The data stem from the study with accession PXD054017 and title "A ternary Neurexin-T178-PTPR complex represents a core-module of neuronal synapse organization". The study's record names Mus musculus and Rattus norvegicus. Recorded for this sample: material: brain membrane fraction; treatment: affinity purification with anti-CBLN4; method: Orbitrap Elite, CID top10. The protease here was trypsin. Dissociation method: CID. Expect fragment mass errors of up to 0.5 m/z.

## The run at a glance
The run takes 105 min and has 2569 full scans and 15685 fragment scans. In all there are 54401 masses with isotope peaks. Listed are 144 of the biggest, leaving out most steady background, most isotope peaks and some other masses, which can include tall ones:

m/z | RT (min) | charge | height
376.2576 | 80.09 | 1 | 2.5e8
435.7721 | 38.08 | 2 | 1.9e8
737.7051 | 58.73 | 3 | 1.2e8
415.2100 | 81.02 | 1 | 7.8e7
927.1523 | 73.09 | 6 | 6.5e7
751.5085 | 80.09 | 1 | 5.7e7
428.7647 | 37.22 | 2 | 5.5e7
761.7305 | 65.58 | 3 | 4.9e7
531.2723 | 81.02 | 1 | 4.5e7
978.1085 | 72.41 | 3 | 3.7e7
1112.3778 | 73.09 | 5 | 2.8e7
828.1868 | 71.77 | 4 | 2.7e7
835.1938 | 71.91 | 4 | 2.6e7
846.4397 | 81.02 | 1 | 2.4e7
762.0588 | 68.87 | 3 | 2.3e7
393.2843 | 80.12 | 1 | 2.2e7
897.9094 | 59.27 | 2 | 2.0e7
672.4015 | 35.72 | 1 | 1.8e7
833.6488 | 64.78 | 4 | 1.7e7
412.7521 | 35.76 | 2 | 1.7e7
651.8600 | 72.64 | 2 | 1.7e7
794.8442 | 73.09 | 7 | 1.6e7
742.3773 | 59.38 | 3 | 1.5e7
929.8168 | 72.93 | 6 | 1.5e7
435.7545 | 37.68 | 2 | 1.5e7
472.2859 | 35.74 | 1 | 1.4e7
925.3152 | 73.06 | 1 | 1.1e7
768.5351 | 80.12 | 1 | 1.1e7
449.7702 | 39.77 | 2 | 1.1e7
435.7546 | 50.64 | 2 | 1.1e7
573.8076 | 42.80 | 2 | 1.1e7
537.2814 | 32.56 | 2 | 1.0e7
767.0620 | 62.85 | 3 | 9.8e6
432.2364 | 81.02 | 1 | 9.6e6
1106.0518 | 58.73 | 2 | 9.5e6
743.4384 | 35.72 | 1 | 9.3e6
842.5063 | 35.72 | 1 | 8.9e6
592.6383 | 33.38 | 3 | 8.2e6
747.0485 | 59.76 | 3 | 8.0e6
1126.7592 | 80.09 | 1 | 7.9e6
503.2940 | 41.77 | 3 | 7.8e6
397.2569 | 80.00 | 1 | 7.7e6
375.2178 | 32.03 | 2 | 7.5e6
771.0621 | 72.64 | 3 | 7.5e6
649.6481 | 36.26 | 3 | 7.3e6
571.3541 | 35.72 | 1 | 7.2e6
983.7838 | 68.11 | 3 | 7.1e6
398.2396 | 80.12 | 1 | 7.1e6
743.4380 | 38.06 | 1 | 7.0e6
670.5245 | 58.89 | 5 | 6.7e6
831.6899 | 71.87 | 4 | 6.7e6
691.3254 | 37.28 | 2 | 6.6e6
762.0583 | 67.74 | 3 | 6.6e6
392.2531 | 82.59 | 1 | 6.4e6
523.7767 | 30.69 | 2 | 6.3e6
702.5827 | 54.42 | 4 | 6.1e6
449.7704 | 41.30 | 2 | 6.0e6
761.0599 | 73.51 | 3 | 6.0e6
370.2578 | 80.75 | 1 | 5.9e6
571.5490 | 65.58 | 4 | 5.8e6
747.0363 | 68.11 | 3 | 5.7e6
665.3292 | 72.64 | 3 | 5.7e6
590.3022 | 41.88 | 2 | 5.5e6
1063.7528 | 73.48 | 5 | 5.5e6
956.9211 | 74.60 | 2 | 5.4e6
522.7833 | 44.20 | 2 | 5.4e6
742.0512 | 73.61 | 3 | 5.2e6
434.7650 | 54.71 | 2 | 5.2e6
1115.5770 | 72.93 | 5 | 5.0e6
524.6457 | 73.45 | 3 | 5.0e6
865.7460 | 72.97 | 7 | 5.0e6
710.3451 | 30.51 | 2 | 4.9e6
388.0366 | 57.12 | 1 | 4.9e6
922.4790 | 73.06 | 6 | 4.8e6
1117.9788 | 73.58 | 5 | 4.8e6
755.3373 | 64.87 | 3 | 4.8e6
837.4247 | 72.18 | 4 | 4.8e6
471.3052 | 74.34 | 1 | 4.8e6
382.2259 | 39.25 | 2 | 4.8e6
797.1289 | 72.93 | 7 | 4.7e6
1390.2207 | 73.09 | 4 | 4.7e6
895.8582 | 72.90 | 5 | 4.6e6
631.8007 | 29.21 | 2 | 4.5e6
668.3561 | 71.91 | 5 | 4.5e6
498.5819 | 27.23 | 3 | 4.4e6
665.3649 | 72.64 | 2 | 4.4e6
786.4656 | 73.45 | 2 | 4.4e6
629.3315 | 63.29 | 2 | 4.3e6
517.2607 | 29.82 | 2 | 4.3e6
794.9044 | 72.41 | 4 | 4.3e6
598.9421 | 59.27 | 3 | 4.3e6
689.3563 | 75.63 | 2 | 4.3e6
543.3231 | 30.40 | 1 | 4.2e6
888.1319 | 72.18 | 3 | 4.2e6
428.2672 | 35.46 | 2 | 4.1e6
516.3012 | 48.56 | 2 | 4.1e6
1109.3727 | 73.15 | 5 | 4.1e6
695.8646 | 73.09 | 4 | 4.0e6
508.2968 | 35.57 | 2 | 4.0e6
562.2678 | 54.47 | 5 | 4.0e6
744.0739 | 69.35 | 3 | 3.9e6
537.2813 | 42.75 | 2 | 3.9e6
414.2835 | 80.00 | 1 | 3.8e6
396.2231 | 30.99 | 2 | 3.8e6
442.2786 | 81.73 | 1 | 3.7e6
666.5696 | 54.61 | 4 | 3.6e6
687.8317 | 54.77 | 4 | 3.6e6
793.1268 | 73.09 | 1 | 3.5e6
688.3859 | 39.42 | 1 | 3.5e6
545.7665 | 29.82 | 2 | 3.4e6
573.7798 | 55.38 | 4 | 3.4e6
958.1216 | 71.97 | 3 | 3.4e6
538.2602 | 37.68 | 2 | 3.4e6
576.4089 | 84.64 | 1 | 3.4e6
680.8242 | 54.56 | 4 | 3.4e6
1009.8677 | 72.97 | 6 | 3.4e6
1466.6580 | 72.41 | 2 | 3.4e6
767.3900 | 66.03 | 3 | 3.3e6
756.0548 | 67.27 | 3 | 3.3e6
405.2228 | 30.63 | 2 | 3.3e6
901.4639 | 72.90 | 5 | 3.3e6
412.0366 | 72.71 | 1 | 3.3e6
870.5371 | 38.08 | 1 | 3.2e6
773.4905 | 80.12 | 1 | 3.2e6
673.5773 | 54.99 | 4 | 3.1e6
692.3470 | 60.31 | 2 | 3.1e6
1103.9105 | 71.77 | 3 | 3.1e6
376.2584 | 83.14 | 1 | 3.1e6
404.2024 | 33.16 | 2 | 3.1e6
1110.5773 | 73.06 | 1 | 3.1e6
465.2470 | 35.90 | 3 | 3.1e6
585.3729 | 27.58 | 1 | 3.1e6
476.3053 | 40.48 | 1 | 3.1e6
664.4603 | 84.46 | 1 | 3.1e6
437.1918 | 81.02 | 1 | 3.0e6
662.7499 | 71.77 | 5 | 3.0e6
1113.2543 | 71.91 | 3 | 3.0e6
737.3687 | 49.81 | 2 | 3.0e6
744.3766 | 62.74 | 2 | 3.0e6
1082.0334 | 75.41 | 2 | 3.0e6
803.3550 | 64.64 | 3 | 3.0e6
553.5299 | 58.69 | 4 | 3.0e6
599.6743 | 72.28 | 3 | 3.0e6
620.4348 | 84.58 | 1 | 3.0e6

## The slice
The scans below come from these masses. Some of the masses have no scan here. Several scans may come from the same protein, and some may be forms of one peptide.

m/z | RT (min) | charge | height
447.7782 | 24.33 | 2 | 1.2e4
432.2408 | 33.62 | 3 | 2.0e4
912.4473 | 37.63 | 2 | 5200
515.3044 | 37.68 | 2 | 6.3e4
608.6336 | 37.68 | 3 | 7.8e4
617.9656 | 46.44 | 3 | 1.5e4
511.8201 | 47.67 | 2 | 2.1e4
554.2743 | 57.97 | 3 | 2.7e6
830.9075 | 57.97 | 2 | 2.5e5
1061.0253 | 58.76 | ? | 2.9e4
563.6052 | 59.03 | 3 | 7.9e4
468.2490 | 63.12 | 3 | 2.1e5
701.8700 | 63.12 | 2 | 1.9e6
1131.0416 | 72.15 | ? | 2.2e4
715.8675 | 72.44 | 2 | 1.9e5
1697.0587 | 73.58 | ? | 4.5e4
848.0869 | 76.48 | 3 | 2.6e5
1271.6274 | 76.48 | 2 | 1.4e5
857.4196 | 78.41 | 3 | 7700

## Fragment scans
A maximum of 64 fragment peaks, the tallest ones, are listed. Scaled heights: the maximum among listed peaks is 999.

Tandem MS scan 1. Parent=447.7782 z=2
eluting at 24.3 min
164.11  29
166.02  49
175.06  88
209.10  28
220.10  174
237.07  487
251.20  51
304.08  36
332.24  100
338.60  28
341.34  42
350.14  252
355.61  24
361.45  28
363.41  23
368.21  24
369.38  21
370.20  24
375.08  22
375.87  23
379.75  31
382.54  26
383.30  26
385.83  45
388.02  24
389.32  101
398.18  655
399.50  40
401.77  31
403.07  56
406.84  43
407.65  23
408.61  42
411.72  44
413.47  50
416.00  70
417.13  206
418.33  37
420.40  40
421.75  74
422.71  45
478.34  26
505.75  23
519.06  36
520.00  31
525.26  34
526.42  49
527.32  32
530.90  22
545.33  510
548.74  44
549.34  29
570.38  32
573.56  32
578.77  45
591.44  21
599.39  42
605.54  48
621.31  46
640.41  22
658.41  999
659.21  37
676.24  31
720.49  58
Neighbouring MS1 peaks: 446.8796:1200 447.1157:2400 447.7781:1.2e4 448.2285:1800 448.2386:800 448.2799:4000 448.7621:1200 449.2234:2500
Fragment assignments: 175.06 = y1, 304.08 = y2, 417.13 = y3, 545.33 = y4, 658.41 = y5, 398.18 = y6^2, 237.07 = b2, 350.14 = b3, 478.34 = b4, 591.44 = b5, 640.41 = y5-18, 389.32 = y6-18^2, 220.10 = b2-17, 332.24 = b3-18, 209.10 = a2, 418.33 = y3 iso1
ID: VHLKLER
Estimated confidence: high
Protein: Cerebellin-2 (Cbln2, Q8BGU2)

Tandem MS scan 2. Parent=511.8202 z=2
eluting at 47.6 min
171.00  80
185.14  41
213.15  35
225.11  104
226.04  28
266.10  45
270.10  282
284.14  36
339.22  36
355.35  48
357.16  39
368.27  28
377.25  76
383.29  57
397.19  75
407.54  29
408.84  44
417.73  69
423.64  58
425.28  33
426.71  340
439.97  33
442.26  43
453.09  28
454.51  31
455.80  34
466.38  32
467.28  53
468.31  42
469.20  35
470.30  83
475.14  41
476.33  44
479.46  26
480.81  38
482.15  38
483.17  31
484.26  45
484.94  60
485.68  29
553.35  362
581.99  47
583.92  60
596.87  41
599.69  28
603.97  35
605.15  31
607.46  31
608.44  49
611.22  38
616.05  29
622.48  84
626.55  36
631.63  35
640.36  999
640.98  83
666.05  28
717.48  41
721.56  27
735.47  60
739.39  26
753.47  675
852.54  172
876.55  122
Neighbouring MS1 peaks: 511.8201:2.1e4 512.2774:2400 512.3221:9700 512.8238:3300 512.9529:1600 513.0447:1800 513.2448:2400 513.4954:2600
Fragment assignments: 470.30 = y4, 739.39 = y6, 852.54 = y7, 426.71 = y7^2, 171.00 = b2, 284.14 = b3, 397.19 = b4, 553.35 = b5, 876.55 = b8, 266.10 = b3-18
ID: VAIIRT(fo)PPK
Estimated confidence: moderate
Close rivals: VAIIRTPPK(fo) (very low)
Same sequence; the site is what is uncertain.
Protein: Microtubule-associated protein 2 (Map2, P20357)

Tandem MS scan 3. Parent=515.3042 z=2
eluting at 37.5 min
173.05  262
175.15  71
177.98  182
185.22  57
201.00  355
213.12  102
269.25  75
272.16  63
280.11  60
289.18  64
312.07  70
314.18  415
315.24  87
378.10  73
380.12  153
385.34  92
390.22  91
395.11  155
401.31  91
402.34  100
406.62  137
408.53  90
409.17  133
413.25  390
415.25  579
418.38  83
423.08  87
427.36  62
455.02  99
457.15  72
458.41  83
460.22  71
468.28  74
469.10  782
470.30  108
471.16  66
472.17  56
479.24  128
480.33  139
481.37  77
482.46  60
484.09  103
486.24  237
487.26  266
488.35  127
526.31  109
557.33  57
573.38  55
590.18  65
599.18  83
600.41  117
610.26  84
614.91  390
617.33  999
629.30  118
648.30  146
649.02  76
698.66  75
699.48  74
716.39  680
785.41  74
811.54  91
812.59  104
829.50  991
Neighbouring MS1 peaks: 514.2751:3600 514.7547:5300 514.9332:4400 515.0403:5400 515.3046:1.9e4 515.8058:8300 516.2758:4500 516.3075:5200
Fragment assignments: 175.15 = y1, 289.18 = y2, 716.39 = y7, 829.50 = y8, 201.00 = b2, 314.18 = b3, 415.25 = b4, 272.16 = y2-17, 173.05 = a2
ID: LSLTVLGGNR
Estimated confidence: low
Protein: Receptor-type tyrosine-protein phosphatase V (Ptprv, P70289), if the peptide is right

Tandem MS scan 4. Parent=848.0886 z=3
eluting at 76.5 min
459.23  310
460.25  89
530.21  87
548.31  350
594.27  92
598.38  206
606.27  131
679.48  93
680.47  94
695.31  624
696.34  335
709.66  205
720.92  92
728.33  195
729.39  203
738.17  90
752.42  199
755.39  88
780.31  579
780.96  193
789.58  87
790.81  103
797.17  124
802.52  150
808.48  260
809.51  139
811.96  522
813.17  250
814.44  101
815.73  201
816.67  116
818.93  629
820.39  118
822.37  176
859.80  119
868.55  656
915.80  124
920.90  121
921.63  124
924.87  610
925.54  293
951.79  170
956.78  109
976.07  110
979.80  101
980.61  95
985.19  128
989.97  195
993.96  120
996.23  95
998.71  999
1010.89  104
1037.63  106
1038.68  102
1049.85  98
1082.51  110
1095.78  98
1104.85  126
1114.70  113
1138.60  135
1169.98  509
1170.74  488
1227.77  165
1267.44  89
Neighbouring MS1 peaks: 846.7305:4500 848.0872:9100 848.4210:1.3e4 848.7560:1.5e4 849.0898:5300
Fragment assignments: 548.31 = y5, 695.31 = y6, 808.48 = y7, 921.63 = y8, 598.38 = b6, 709.66 = b14^2, 738.17 = b15^2, 924.87 = b18^2, 1169.98 = b22^2, 696.34 = y6 iso1, 809.51 = y7 iso1
ID: NSLLGIEGANSIFTGFLLFPDMDA
Estimated confidence: high
Protein: Complement C1q subcomponent subunit B (C1qb, P14106)

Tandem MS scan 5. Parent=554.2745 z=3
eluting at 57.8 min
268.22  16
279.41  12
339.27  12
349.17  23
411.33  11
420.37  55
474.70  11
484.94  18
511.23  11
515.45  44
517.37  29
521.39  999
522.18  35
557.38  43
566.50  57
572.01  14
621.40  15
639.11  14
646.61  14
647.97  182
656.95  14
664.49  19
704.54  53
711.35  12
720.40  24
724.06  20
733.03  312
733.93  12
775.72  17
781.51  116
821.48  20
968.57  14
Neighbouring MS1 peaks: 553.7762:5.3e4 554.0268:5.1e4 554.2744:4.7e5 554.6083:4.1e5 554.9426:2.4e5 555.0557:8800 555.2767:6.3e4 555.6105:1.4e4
Fragment assignments: 349.17 = y3, 420.37 = y4, 557.38 = y5, 720.40 = y6, 821.48 = y7, 968.57 = y8, 566.50 = y9^2, 704.54 = y11^2, 733.03 = y12^2, 781.51 = y13^2, 521.39 = y13^3, 724.06 = y12-18^2, 647.97 = y10^2 or b11-18^2
ID: VPGLYYFTYHASSR
Estimated confidence: very high
Protein: Complement C1q subcomponent subunit B (C1qb, P14106)

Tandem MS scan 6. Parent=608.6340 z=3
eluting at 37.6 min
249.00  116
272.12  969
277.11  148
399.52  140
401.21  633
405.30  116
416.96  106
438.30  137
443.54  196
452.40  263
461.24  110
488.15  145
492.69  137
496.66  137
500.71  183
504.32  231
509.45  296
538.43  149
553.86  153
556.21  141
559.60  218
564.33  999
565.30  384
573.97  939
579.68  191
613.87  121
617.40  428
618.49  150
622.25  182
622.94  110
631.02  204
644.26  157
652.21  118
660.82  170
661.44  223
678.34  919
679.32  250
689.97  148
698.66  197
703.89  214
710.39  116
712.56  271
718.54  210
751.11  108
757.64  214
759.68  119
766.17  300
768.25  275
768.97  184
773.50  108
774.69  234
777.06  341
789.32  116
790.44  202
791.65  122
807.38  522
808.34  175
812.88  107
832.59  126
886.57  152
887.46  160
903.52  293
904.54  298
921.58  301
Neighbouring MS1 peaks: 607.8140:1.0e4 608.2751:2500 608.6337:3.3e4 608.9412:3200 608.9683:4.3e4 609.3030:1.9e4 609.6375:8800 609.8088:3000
Fragment assignments: 272.12 = y2, 401.21 = y3, 564.33 = y4, 678.34 = y5, 807.38 = y6, 921.58 = y7, 461.24 = y7^2, 496.66 = y8^2, 553.86 = y9^2, 660.82 = y11^2, 710.39 = y12^2, 774.69 = y13^2, 277.11 = b2, 405.30 = b3, 504.32 = b4, 617.40 = b5, 718.54 = b6, 416.96 = b7^2, 903.52 = b8, 509.45 = b9^2, 573.97 = b10^2, 631.02 = b11^2, 712.56 = b12^2, 777.06 = b13^2, 452.40 = b8^2 or y7-18^2, 565.30 = y4 iso1, 618.49 = b5 iso1, 679.32 = y5 iso1, 808.34 = y6 iso1
ID: FEKVITNANENYEPR
Estimated confidence: very high
Protein: Complement C1q subcomponent subunit B (C1qb, P14106)

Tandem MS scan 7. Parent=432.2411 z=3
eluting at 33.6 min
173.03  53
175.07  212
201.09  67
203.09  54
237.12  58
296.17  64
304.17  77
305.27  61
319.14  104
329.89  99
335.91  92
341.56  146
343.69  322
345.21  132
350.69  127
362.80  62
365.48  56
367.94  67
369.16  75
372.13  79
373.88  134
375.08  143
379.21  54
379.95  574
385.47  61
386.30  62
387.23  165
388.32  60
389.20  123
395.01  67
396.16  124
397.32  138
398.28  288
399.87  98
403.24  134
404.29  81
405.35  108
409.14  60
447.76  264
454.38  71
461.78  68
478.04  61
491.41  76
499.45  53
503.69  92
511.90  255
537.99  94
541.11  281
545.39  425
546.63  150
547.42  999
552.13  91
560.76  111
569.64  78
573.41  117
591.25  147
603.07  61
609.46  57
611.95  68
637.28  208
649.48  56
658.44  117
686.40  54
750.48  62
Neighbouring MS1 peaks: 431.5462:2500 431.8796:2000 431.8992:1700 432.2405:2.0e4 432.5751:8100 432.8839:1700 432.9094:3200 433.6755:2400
Relative to scan 1, the neutral mass is about 400.16 Da heavier. Recurring here: that scan's y1, y2, y4, y5 and y6^2. Shifted by that mass: scan 1's b2 to 637.28 (b5 here), b3 to 750.48 (b6 here).
Fragment assignments: 175.07 = y1, 304.17 = y2, 545.39 = y4, 658.44 = y5, 329.89 = y5^2, 398.28 = y6^2, 447.76 = y7^2, 511.90 = y8^2, 379.95 = y9^3, 637.28 = b5, 319.14 = b5^2, 750.48 = b6
ID: (fo)-EDKVHLKLER
Estimated confidence: high
Protein: Cerebellin-2 (Cbln2, Q8BGU2)

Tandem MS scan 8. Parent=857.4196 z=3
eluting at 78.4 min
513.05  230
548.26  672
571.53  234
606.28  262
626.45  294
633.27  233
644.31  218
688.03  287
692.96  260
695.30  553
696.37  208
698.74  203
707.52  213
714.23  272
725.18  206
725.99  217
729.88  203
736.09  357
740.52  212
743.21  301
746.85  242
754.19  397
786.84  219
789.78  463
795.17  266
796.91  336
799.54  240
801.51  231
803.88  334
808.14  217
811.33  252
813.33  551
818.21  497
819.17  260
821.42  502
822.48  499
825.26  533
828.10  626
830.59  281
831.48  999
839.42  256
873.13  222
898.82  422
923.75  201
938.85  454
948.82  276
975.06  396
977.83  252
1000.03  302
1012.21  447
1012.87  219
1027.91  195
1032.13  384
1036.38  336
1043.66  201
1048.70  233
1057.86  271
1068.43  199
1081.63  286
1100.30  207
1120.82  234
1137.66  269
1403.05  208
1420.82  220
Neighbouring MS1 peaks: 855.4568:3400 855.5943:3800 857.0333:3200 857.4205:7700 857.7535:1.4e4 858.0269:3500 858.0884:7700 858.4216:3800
Fragment assignments: 548.26 = y5, 695.30 = y6, 1068.43 = y9, 626.45 = b6, 825.26 = b16^2, 938.85 = b18^2, 1012.21 = b19^2, 743.21 = b15-18^2, 873.13 = b17-18^2, 696.37 = y6 iso1
ID: (fo)-NSLLGIEGANSIFTGFLLFPDMDA
Estimated confidence: very low
Protein: Complement C1q subcomponent subunit B (C1qb, P14106), if the peptide is right

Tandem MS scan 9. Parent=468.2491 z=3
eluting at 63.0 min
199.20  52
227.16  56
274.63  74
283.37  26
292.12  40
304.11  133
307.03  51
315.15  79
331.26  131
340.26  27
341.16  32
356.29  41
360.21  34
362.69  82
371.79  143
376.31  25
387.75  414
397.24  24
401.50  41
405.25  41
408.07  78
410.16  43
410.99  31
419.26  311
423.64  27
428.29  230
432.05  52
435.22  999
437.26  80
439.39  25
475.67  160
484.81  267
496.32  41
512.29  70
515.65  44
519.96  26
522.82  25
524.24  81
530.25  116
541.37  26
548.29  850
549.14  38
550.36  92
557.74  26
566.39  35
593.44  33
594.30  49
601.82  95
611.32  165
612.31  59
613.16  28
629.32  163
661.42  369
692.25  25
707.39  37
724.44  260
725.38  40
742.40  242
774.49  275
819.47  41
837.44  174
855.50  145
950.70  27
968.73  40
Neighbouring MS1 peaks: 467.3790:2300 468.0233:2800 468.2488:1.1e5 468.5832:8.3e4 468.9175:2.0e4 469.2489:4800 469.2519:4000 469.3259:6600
Fragment assignments: 304.11 = y2, 435.22 = y3, 548.29 = y4, 274.63 = y4^2, 661.42 = y5, 774.49 = y6, 387.75 = y6^2, 437.26 = y7^2, 522.82 = y9^2, 566.39 = y10^2, 601.82 = y11^2, 530.25 = b6, 629.32 = b7, 315.15 = b7^2, 742.40 = b8, 371.79 = b8^2, 855.50 = b9, 484.81 = b10^2, 550.36 = b11^2, 341.16 = b4-18, 611.32 = b7-18, 724.44 = b8-18, 362.69 = b8-18^2, 837.44 = b9-18, 419.26 = b9-18^2, 331.26 = y5^2 or a4, 428.29 = b9^2 or y7-18^2, 549.14 = y4 iso1
ID: EAASNGVLLLMER
Estimated confidence: very high
Protein: Cerebellin-2 (Cbln2, Q8BGU2)

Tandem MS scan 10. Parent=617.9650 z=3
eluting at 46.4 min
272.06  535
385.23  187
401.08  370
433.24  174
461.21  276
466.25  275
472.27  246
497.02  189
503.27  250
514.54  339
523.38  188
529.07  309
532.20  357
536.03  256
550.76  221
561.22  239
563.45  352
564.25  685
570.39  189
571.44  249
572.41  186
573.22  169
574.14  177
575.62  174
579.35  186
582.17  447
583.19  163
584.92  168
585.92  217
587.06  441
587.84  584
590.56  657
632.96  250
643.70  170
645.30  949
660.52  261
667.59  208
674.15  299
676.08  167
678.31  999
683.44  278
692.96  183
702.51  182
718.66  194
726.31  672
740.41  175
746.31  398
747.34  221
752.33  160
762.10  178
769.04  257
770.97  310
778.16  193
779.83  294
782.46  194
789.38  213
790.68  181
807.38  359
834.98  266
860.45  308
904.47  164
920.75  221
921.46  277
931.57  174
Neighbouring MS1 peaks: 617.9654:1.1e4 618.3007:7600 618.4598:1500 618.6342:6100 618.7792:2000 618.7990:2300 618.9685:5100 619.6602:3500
Relative to scan 6, the neutral mass is about 27.99 Da heavier. Shared peaks include scan 6's y2, y3, y4, y5, y6, y7 and y7^2. Moved by the same mass, divided by the ion's charge: scan 6's b3 to 433.24, b4 to 532.20, b5 to 645.30, b6 to 746.31, b9^2 to 523.38.
Fragment assignments: 272.06 = y2, 401.08 = y3, 564.25 = y4, 678.31 = y5, 807.38 = y6, 921.46 = y7, 461.21 = y7^2, 433.24 = b3, 532.20 = b4, 645.30 = b5, 746.31 = b6, 860.45 = b7, 466.25 = b8^2, 523.38 = b9^2, 587.84 = b10^2, 726.31 = b12^2, 747.34 = b6 iso1
ID: (fo)-FEKVITNANENYEPR
Estimated confidence: moderate
Close rivals: FEK(fo)VITNANENYEPR (very low)
Same sequence; the site is what is uncertain.
Protein: Complement C1q subcomponent subunit B (C1qb, P14106)

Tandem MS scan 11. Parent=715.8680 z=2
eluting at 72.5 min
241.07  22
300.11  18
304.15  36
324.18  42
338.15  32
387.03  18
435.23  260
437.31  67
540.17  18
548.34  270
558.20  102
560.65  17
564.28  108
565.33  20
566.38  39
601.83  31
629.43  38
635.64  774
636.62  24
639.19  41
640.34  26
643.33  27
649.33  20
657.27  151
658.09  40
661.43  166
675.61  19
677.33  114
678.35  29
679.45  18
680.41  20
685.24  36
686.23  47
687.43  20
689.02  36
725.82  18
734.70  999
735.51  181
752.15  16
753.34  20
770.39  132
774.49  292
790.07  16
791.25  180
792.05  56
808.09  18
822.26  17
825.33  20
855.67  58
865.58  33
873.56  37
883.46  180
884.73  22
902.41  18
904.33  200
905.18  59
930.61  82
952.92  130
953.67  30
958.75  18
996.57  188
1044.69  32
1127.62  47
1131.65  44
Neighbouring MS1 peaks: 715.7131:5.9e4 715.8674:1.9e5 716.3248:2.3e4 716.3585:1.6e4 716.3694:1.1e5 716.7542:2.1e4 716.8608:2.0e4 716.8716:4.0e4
Relative to scan 9, the neutral mass is about 28.00 Da heavier. Recurring here: that scan's y2, y3, y4, y5, y6, y7^2, y10^2 and y11^2. Shifted by that mass: scan 9's b6 to 558.20, b7 to 657.27, b8 to 770.39, b9 to 883.46.
Fragment assignments: 304.15 = y2, 435.23 = y3, 548.34 = y4, 661.43 = y5, 774.49 = y6, 873.56 = y7, 437.31 = y7^2, 930.61 = y8, 1044.69 = y9, 1131.65 = y10, 566.38 = y10^2, 601.83 = y11^2, 300.11 = b3, 558.20 = b6, 657.27 = b7, 770.39 = b8, 883.46 = b9, 996.57 = b10, 1127.62 = b11, 643.33 = y5-18, 753.34 = b8-17, 865.58 = b9-18, 658.09 = b7 iso1
ID: (fo)-EAASNGVLLLMER
Estimated confidence: high
Protein: Cerebellin-2 (Cbln2, Q8BGU2)

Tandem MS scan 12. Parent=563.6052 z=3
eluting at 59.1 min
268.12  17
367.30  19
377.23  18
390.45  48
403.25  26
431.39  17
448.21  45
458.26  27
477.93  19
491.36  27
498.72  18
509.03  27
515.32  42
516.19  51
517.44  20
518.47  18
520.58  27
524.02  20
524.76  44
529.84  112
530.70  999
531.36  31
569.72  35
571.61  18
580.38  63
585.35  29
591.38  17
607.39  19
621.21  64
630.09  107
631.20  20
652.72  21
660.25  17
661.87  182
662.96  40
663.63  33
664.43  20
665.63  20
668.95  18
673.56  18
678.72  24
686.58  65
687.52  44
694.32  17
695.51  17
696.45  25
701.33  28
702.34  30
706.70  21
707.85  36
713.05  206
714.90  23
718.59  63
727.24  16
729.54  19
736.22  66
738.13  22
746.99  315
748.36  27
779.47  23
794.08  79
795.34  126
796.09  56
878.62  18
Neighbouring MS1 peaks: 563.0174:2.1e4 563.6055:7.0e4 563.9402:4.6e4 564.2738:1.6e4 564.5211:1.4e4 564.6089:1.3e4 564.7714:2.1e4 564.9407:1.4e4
Fragment assignments: 448.21 = y4, 585.35 = y5, 748.36 = y6, 580.38 = y9^2, 661.87 = y10^2, 746.99 = y12^2, 795.34 = y13^2, 530.70 = y13^3
ID: VPGLYYFTYHASS(fo)R
Estimated confidence: low
Close rivals: VPGLYYFTYHAS(fo)SR (low)
Same sequence; the site is what is uncertain.
Protein: Complement C1q subcomponent subunit B (C1qb, P14106)

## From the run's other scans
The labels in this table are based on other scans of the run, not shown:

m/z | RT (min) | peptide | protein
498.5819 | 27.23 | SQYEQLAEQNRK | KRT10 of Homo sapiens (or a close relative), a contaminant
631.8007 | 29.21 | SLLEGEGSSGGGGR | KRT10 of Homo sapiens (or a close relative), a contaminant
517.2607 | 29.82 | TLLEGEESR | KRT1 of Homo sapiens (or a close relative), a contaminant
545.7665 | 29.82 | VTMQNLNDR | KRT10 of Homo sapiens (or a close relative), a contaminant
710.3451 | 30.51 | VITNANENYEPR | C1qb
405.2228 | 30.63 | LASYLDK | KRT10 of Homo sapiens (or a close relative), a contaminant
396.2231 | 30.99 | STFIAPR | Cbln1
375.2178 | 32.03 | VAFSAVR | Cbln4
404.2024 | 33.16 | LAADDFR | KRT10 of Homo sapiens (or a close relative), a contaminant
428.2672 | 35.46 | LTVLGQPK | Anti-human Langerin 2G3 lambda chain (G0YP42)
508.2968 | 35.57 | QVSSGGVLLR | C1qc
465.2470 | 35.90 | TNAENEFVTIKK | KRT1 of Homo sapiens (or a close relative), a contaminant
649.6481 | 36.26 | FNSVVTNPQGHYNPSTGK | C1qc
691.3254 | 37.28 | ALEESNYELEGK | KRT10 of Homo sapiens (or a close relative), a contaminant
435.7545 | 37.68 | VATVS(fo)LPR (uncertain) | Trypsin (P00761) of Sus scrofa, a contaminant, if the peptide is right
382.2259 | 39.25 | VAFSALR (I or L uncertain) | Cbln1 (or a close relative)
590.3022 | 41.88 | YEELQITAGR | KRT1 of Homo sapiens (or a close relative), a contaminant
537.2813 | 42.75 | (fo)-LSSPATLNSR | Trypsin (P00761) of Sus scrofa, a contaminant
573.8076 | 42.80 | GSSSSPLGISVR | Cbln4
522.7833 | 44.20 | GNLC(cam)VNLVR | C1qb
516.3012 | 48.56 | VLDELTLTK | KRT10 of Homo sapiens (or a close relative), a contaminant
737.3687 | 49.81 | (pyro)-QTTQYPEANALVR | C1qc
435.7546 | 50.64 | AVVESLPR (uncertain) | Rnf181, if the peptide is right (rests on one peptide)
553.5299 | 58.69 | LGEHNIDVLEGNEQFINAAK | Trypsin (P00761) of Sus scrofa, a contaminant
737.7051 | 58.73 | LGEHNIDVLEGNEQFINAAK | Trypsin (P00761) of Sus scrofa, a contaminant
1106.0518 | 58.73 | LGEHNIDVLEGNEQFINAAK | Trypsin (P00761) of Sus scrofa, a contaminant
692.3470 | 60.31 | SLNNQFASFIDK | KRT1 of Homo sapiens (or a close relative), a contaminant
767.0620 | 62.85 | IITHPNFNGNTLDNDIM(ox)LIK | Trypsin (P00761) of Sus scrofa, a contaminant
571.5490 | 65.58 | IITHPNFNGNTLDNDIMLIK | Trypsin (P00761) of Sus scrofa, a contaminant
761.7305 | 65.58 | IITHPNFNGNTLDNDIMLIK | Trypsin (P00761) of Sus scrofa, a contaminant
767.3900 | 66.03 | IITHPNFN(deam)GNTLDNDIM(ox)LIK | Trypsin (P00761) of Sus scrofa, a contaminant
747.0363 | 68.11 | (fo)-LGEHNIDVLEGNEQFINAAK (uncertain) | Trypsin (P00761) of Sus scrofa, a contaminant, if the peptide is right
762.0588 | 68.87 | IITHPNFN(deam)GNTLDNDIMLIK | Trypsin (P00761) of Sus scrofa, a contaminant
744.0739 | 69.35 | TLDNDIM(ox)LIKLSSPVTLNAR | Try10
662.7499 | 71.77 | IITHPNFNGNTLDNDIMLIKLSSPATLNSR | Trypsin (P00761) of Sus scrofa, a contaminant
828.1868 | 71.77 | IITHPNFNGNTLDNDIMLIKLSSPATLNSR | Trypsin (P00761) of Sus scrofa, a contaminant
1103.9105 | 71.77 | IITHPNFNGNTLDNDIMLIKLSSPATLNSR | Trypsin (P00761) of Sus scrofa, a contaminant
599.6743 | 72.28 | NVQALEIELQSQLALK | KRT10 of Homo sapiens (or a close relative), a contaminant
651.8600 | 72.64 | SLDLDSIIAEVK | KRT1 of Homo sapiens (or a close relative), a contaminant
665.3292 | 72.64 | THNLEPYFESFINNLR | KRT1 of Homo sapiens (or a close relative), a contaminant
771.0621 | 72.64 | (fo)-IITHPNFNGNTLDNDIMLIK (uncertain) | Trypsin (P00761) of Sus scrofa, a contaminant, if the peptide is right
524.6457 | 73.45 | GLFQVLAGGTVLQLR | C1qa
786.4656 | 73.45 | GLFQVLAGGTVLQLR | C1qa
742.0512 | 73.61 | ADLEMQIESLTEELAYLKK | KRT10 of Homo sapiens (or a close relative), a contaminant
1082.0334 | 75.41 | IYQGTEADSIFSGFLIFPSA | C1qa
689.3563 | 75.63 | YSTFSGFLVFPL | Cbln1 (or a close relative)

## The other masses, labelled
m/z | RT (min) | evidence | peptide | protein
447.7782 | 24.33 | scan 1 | VHLKLER | Cbln2
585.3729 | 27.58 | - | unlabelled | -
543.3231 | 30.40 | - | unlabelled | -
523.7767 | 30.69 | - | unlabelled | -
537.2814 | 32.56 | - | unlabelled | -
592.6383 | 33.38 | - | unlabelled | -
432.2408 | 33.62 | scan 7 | (fo)-EDKVHLKLER | Cbln2
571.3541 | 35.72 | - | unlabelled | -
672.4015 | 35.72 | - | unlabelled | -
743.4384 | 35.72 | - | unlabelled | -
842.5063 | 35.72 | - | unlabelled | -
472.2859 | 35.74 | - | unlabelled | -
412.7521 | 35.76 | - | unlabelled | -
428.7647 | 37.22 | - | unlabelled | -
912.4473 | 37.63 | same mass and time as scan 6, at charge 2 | FEKVITNANENYEPR | C1qb
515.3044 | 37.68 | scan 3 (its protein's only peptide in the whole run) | LSLTVLGGNR (uncertain) | Ptprv, if the peptide is right (rests on one peptide)
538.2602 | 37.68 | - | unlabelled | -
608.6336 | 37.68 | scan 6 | FEKVITNANENYEPR | C1qb
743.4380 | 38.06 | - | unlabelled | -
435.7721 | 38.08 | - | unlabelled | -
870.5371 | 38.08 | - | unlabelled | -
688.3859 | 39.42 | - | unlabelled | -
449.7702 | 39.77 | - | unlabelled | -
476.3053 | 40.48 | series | probably a PEG-type polymer or detergent, in a series with steps of C2H4O | -
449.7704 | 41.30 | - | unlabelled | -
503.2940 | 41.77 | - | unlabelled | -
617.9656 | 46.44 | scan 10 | (fo)-FEKVITNANENYEPR (site uncertain) | C1qb
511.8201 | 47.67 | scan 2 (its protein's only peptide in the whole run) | VAIIRT(fo)PPK (site uncertain) | Map2 (rests on one peptide)
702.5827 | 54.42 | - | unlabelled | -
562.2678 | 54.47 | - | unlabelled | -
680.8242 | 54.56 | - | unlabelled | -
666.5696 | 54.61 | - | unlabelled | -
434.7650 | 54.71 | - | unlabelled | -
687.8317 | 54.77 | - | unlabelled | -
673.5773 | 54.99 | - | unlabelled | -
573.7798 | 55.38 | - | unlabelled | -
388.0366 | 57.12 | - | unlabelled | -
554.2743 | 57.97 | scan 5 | VPGLYYFTYHASSR | C1qb
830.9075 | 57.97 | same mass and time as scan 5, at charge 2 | VPGLYYFTYHASSR | C1qb
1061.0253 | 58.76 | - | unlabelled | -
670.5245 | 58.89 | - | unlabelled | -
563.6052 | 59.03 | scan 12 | VPGLYYFTYHASS(fo)R (site uncertain) | C1qb
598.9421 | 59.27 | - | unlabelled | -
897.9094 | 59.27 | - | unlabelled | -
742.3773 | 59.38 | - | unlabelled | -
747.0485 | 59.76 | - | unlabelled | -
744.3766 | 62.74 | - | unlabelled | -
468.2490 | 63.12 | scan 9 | EAASNGVLLLMER | Cbln2
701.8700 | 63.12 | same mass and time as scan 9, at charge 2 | EAASNGVLLLMER | Cbln2
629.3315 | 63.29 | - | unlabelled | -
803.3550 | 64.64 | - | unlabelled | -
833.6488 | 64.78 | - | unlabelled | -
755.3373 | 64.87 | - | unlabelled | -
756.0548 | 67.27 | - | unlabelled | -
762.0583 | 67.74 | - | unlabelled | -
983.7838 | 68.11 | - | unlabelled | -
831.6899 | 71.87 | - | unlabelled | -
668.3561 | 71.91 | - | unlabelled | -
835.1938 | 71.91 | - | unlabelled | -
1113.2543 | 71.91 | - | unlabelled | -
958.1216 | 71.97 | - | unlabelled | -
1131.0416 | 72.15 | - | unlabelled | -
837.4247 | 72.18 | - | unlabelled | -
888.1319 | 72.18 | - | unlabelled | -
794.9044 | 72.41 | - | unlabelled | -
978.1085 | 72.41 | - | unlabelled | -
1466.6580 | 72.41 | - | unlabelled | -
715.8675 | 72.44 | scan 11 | (fo)-EAASNGVLLLMER | Cbln2
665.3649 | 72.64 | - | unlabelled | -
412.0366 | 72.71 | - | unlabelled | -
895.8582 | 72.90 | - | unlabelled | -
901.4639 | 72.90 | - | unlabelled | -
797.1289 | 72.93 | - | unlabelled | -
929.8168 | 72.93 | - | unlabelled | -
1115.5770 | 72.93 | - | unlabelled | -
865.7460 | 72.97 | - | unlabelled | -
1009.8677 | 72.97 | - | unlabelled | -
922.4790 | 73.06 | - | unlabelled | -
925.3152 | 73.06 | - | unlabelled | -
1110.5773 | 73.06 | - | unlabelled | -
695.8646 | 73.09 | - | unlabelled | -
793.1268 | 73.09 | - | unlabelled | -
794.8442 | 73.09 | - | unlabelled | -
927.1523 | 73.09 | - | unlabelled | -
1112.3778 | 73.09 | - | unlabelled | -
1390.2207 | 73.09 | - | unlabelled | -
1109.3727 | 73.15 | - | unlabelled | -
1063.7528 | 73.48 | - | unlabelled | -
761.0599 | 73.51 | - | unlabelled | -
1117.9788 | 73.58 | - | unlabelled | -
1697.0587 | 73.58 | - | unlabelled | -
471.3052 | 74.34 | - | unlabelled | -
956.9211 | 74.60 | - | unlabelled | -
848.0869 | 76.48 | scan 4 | NSLLGIEGANSIFTGFLLFPDMDA | C1qb
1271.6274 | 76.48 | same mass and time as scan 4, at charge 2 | NSLLGIEGANSIFTGFLLFPDMDA | C1qb
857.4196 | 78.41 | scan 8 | (fo)-NSLLGIEGANSIFTGFLLFPDMDA (only a guess) | C1qb, if the peptide is right
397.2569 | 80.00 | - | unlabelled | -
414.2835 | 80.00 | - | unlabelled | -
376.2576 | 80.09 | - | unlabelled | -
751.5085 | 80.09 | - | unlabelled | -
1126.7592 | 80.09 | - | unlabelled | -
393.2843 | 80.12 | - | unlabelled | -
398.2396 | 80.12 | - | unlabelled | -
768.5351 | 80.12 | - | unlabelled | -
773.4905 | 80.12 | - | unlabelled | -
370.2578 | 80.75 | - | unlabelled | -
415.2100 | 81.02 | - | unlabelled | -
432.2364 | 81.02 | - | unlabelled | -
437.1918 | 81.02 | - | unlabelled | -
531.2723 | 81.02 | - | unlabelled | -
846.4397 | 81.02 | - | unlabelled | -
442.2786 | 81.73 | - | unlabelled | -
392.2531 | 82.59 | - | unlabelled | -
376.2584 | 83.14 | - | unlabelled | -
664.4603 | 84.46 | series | probably a PEG-type polymer or detergent, in a series with steps of C2H4O | -
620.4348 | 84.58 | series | probably a PEG-type polymer or detergent, in a series with steps of C2H4O | -
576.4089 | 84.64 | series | probably a PEG-type polymer or detergent, in a series with steps of C2H4O | -

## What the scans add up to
- Scans 1, 7, 9 and 11: 3 peptides of Cerebellin-2 (Cbln2, Q8BGU2). These scans cover residues 182-204 of its 224 residues.
- Scans 4, 5, 6, 10 and 12: 3 peptides of Complement C1q subcomponent subunit B (C1qb, P14106). These scans cover residues 140-154, 162-175 and 230-253 of its 253 residues. Scan 8 may belong here too.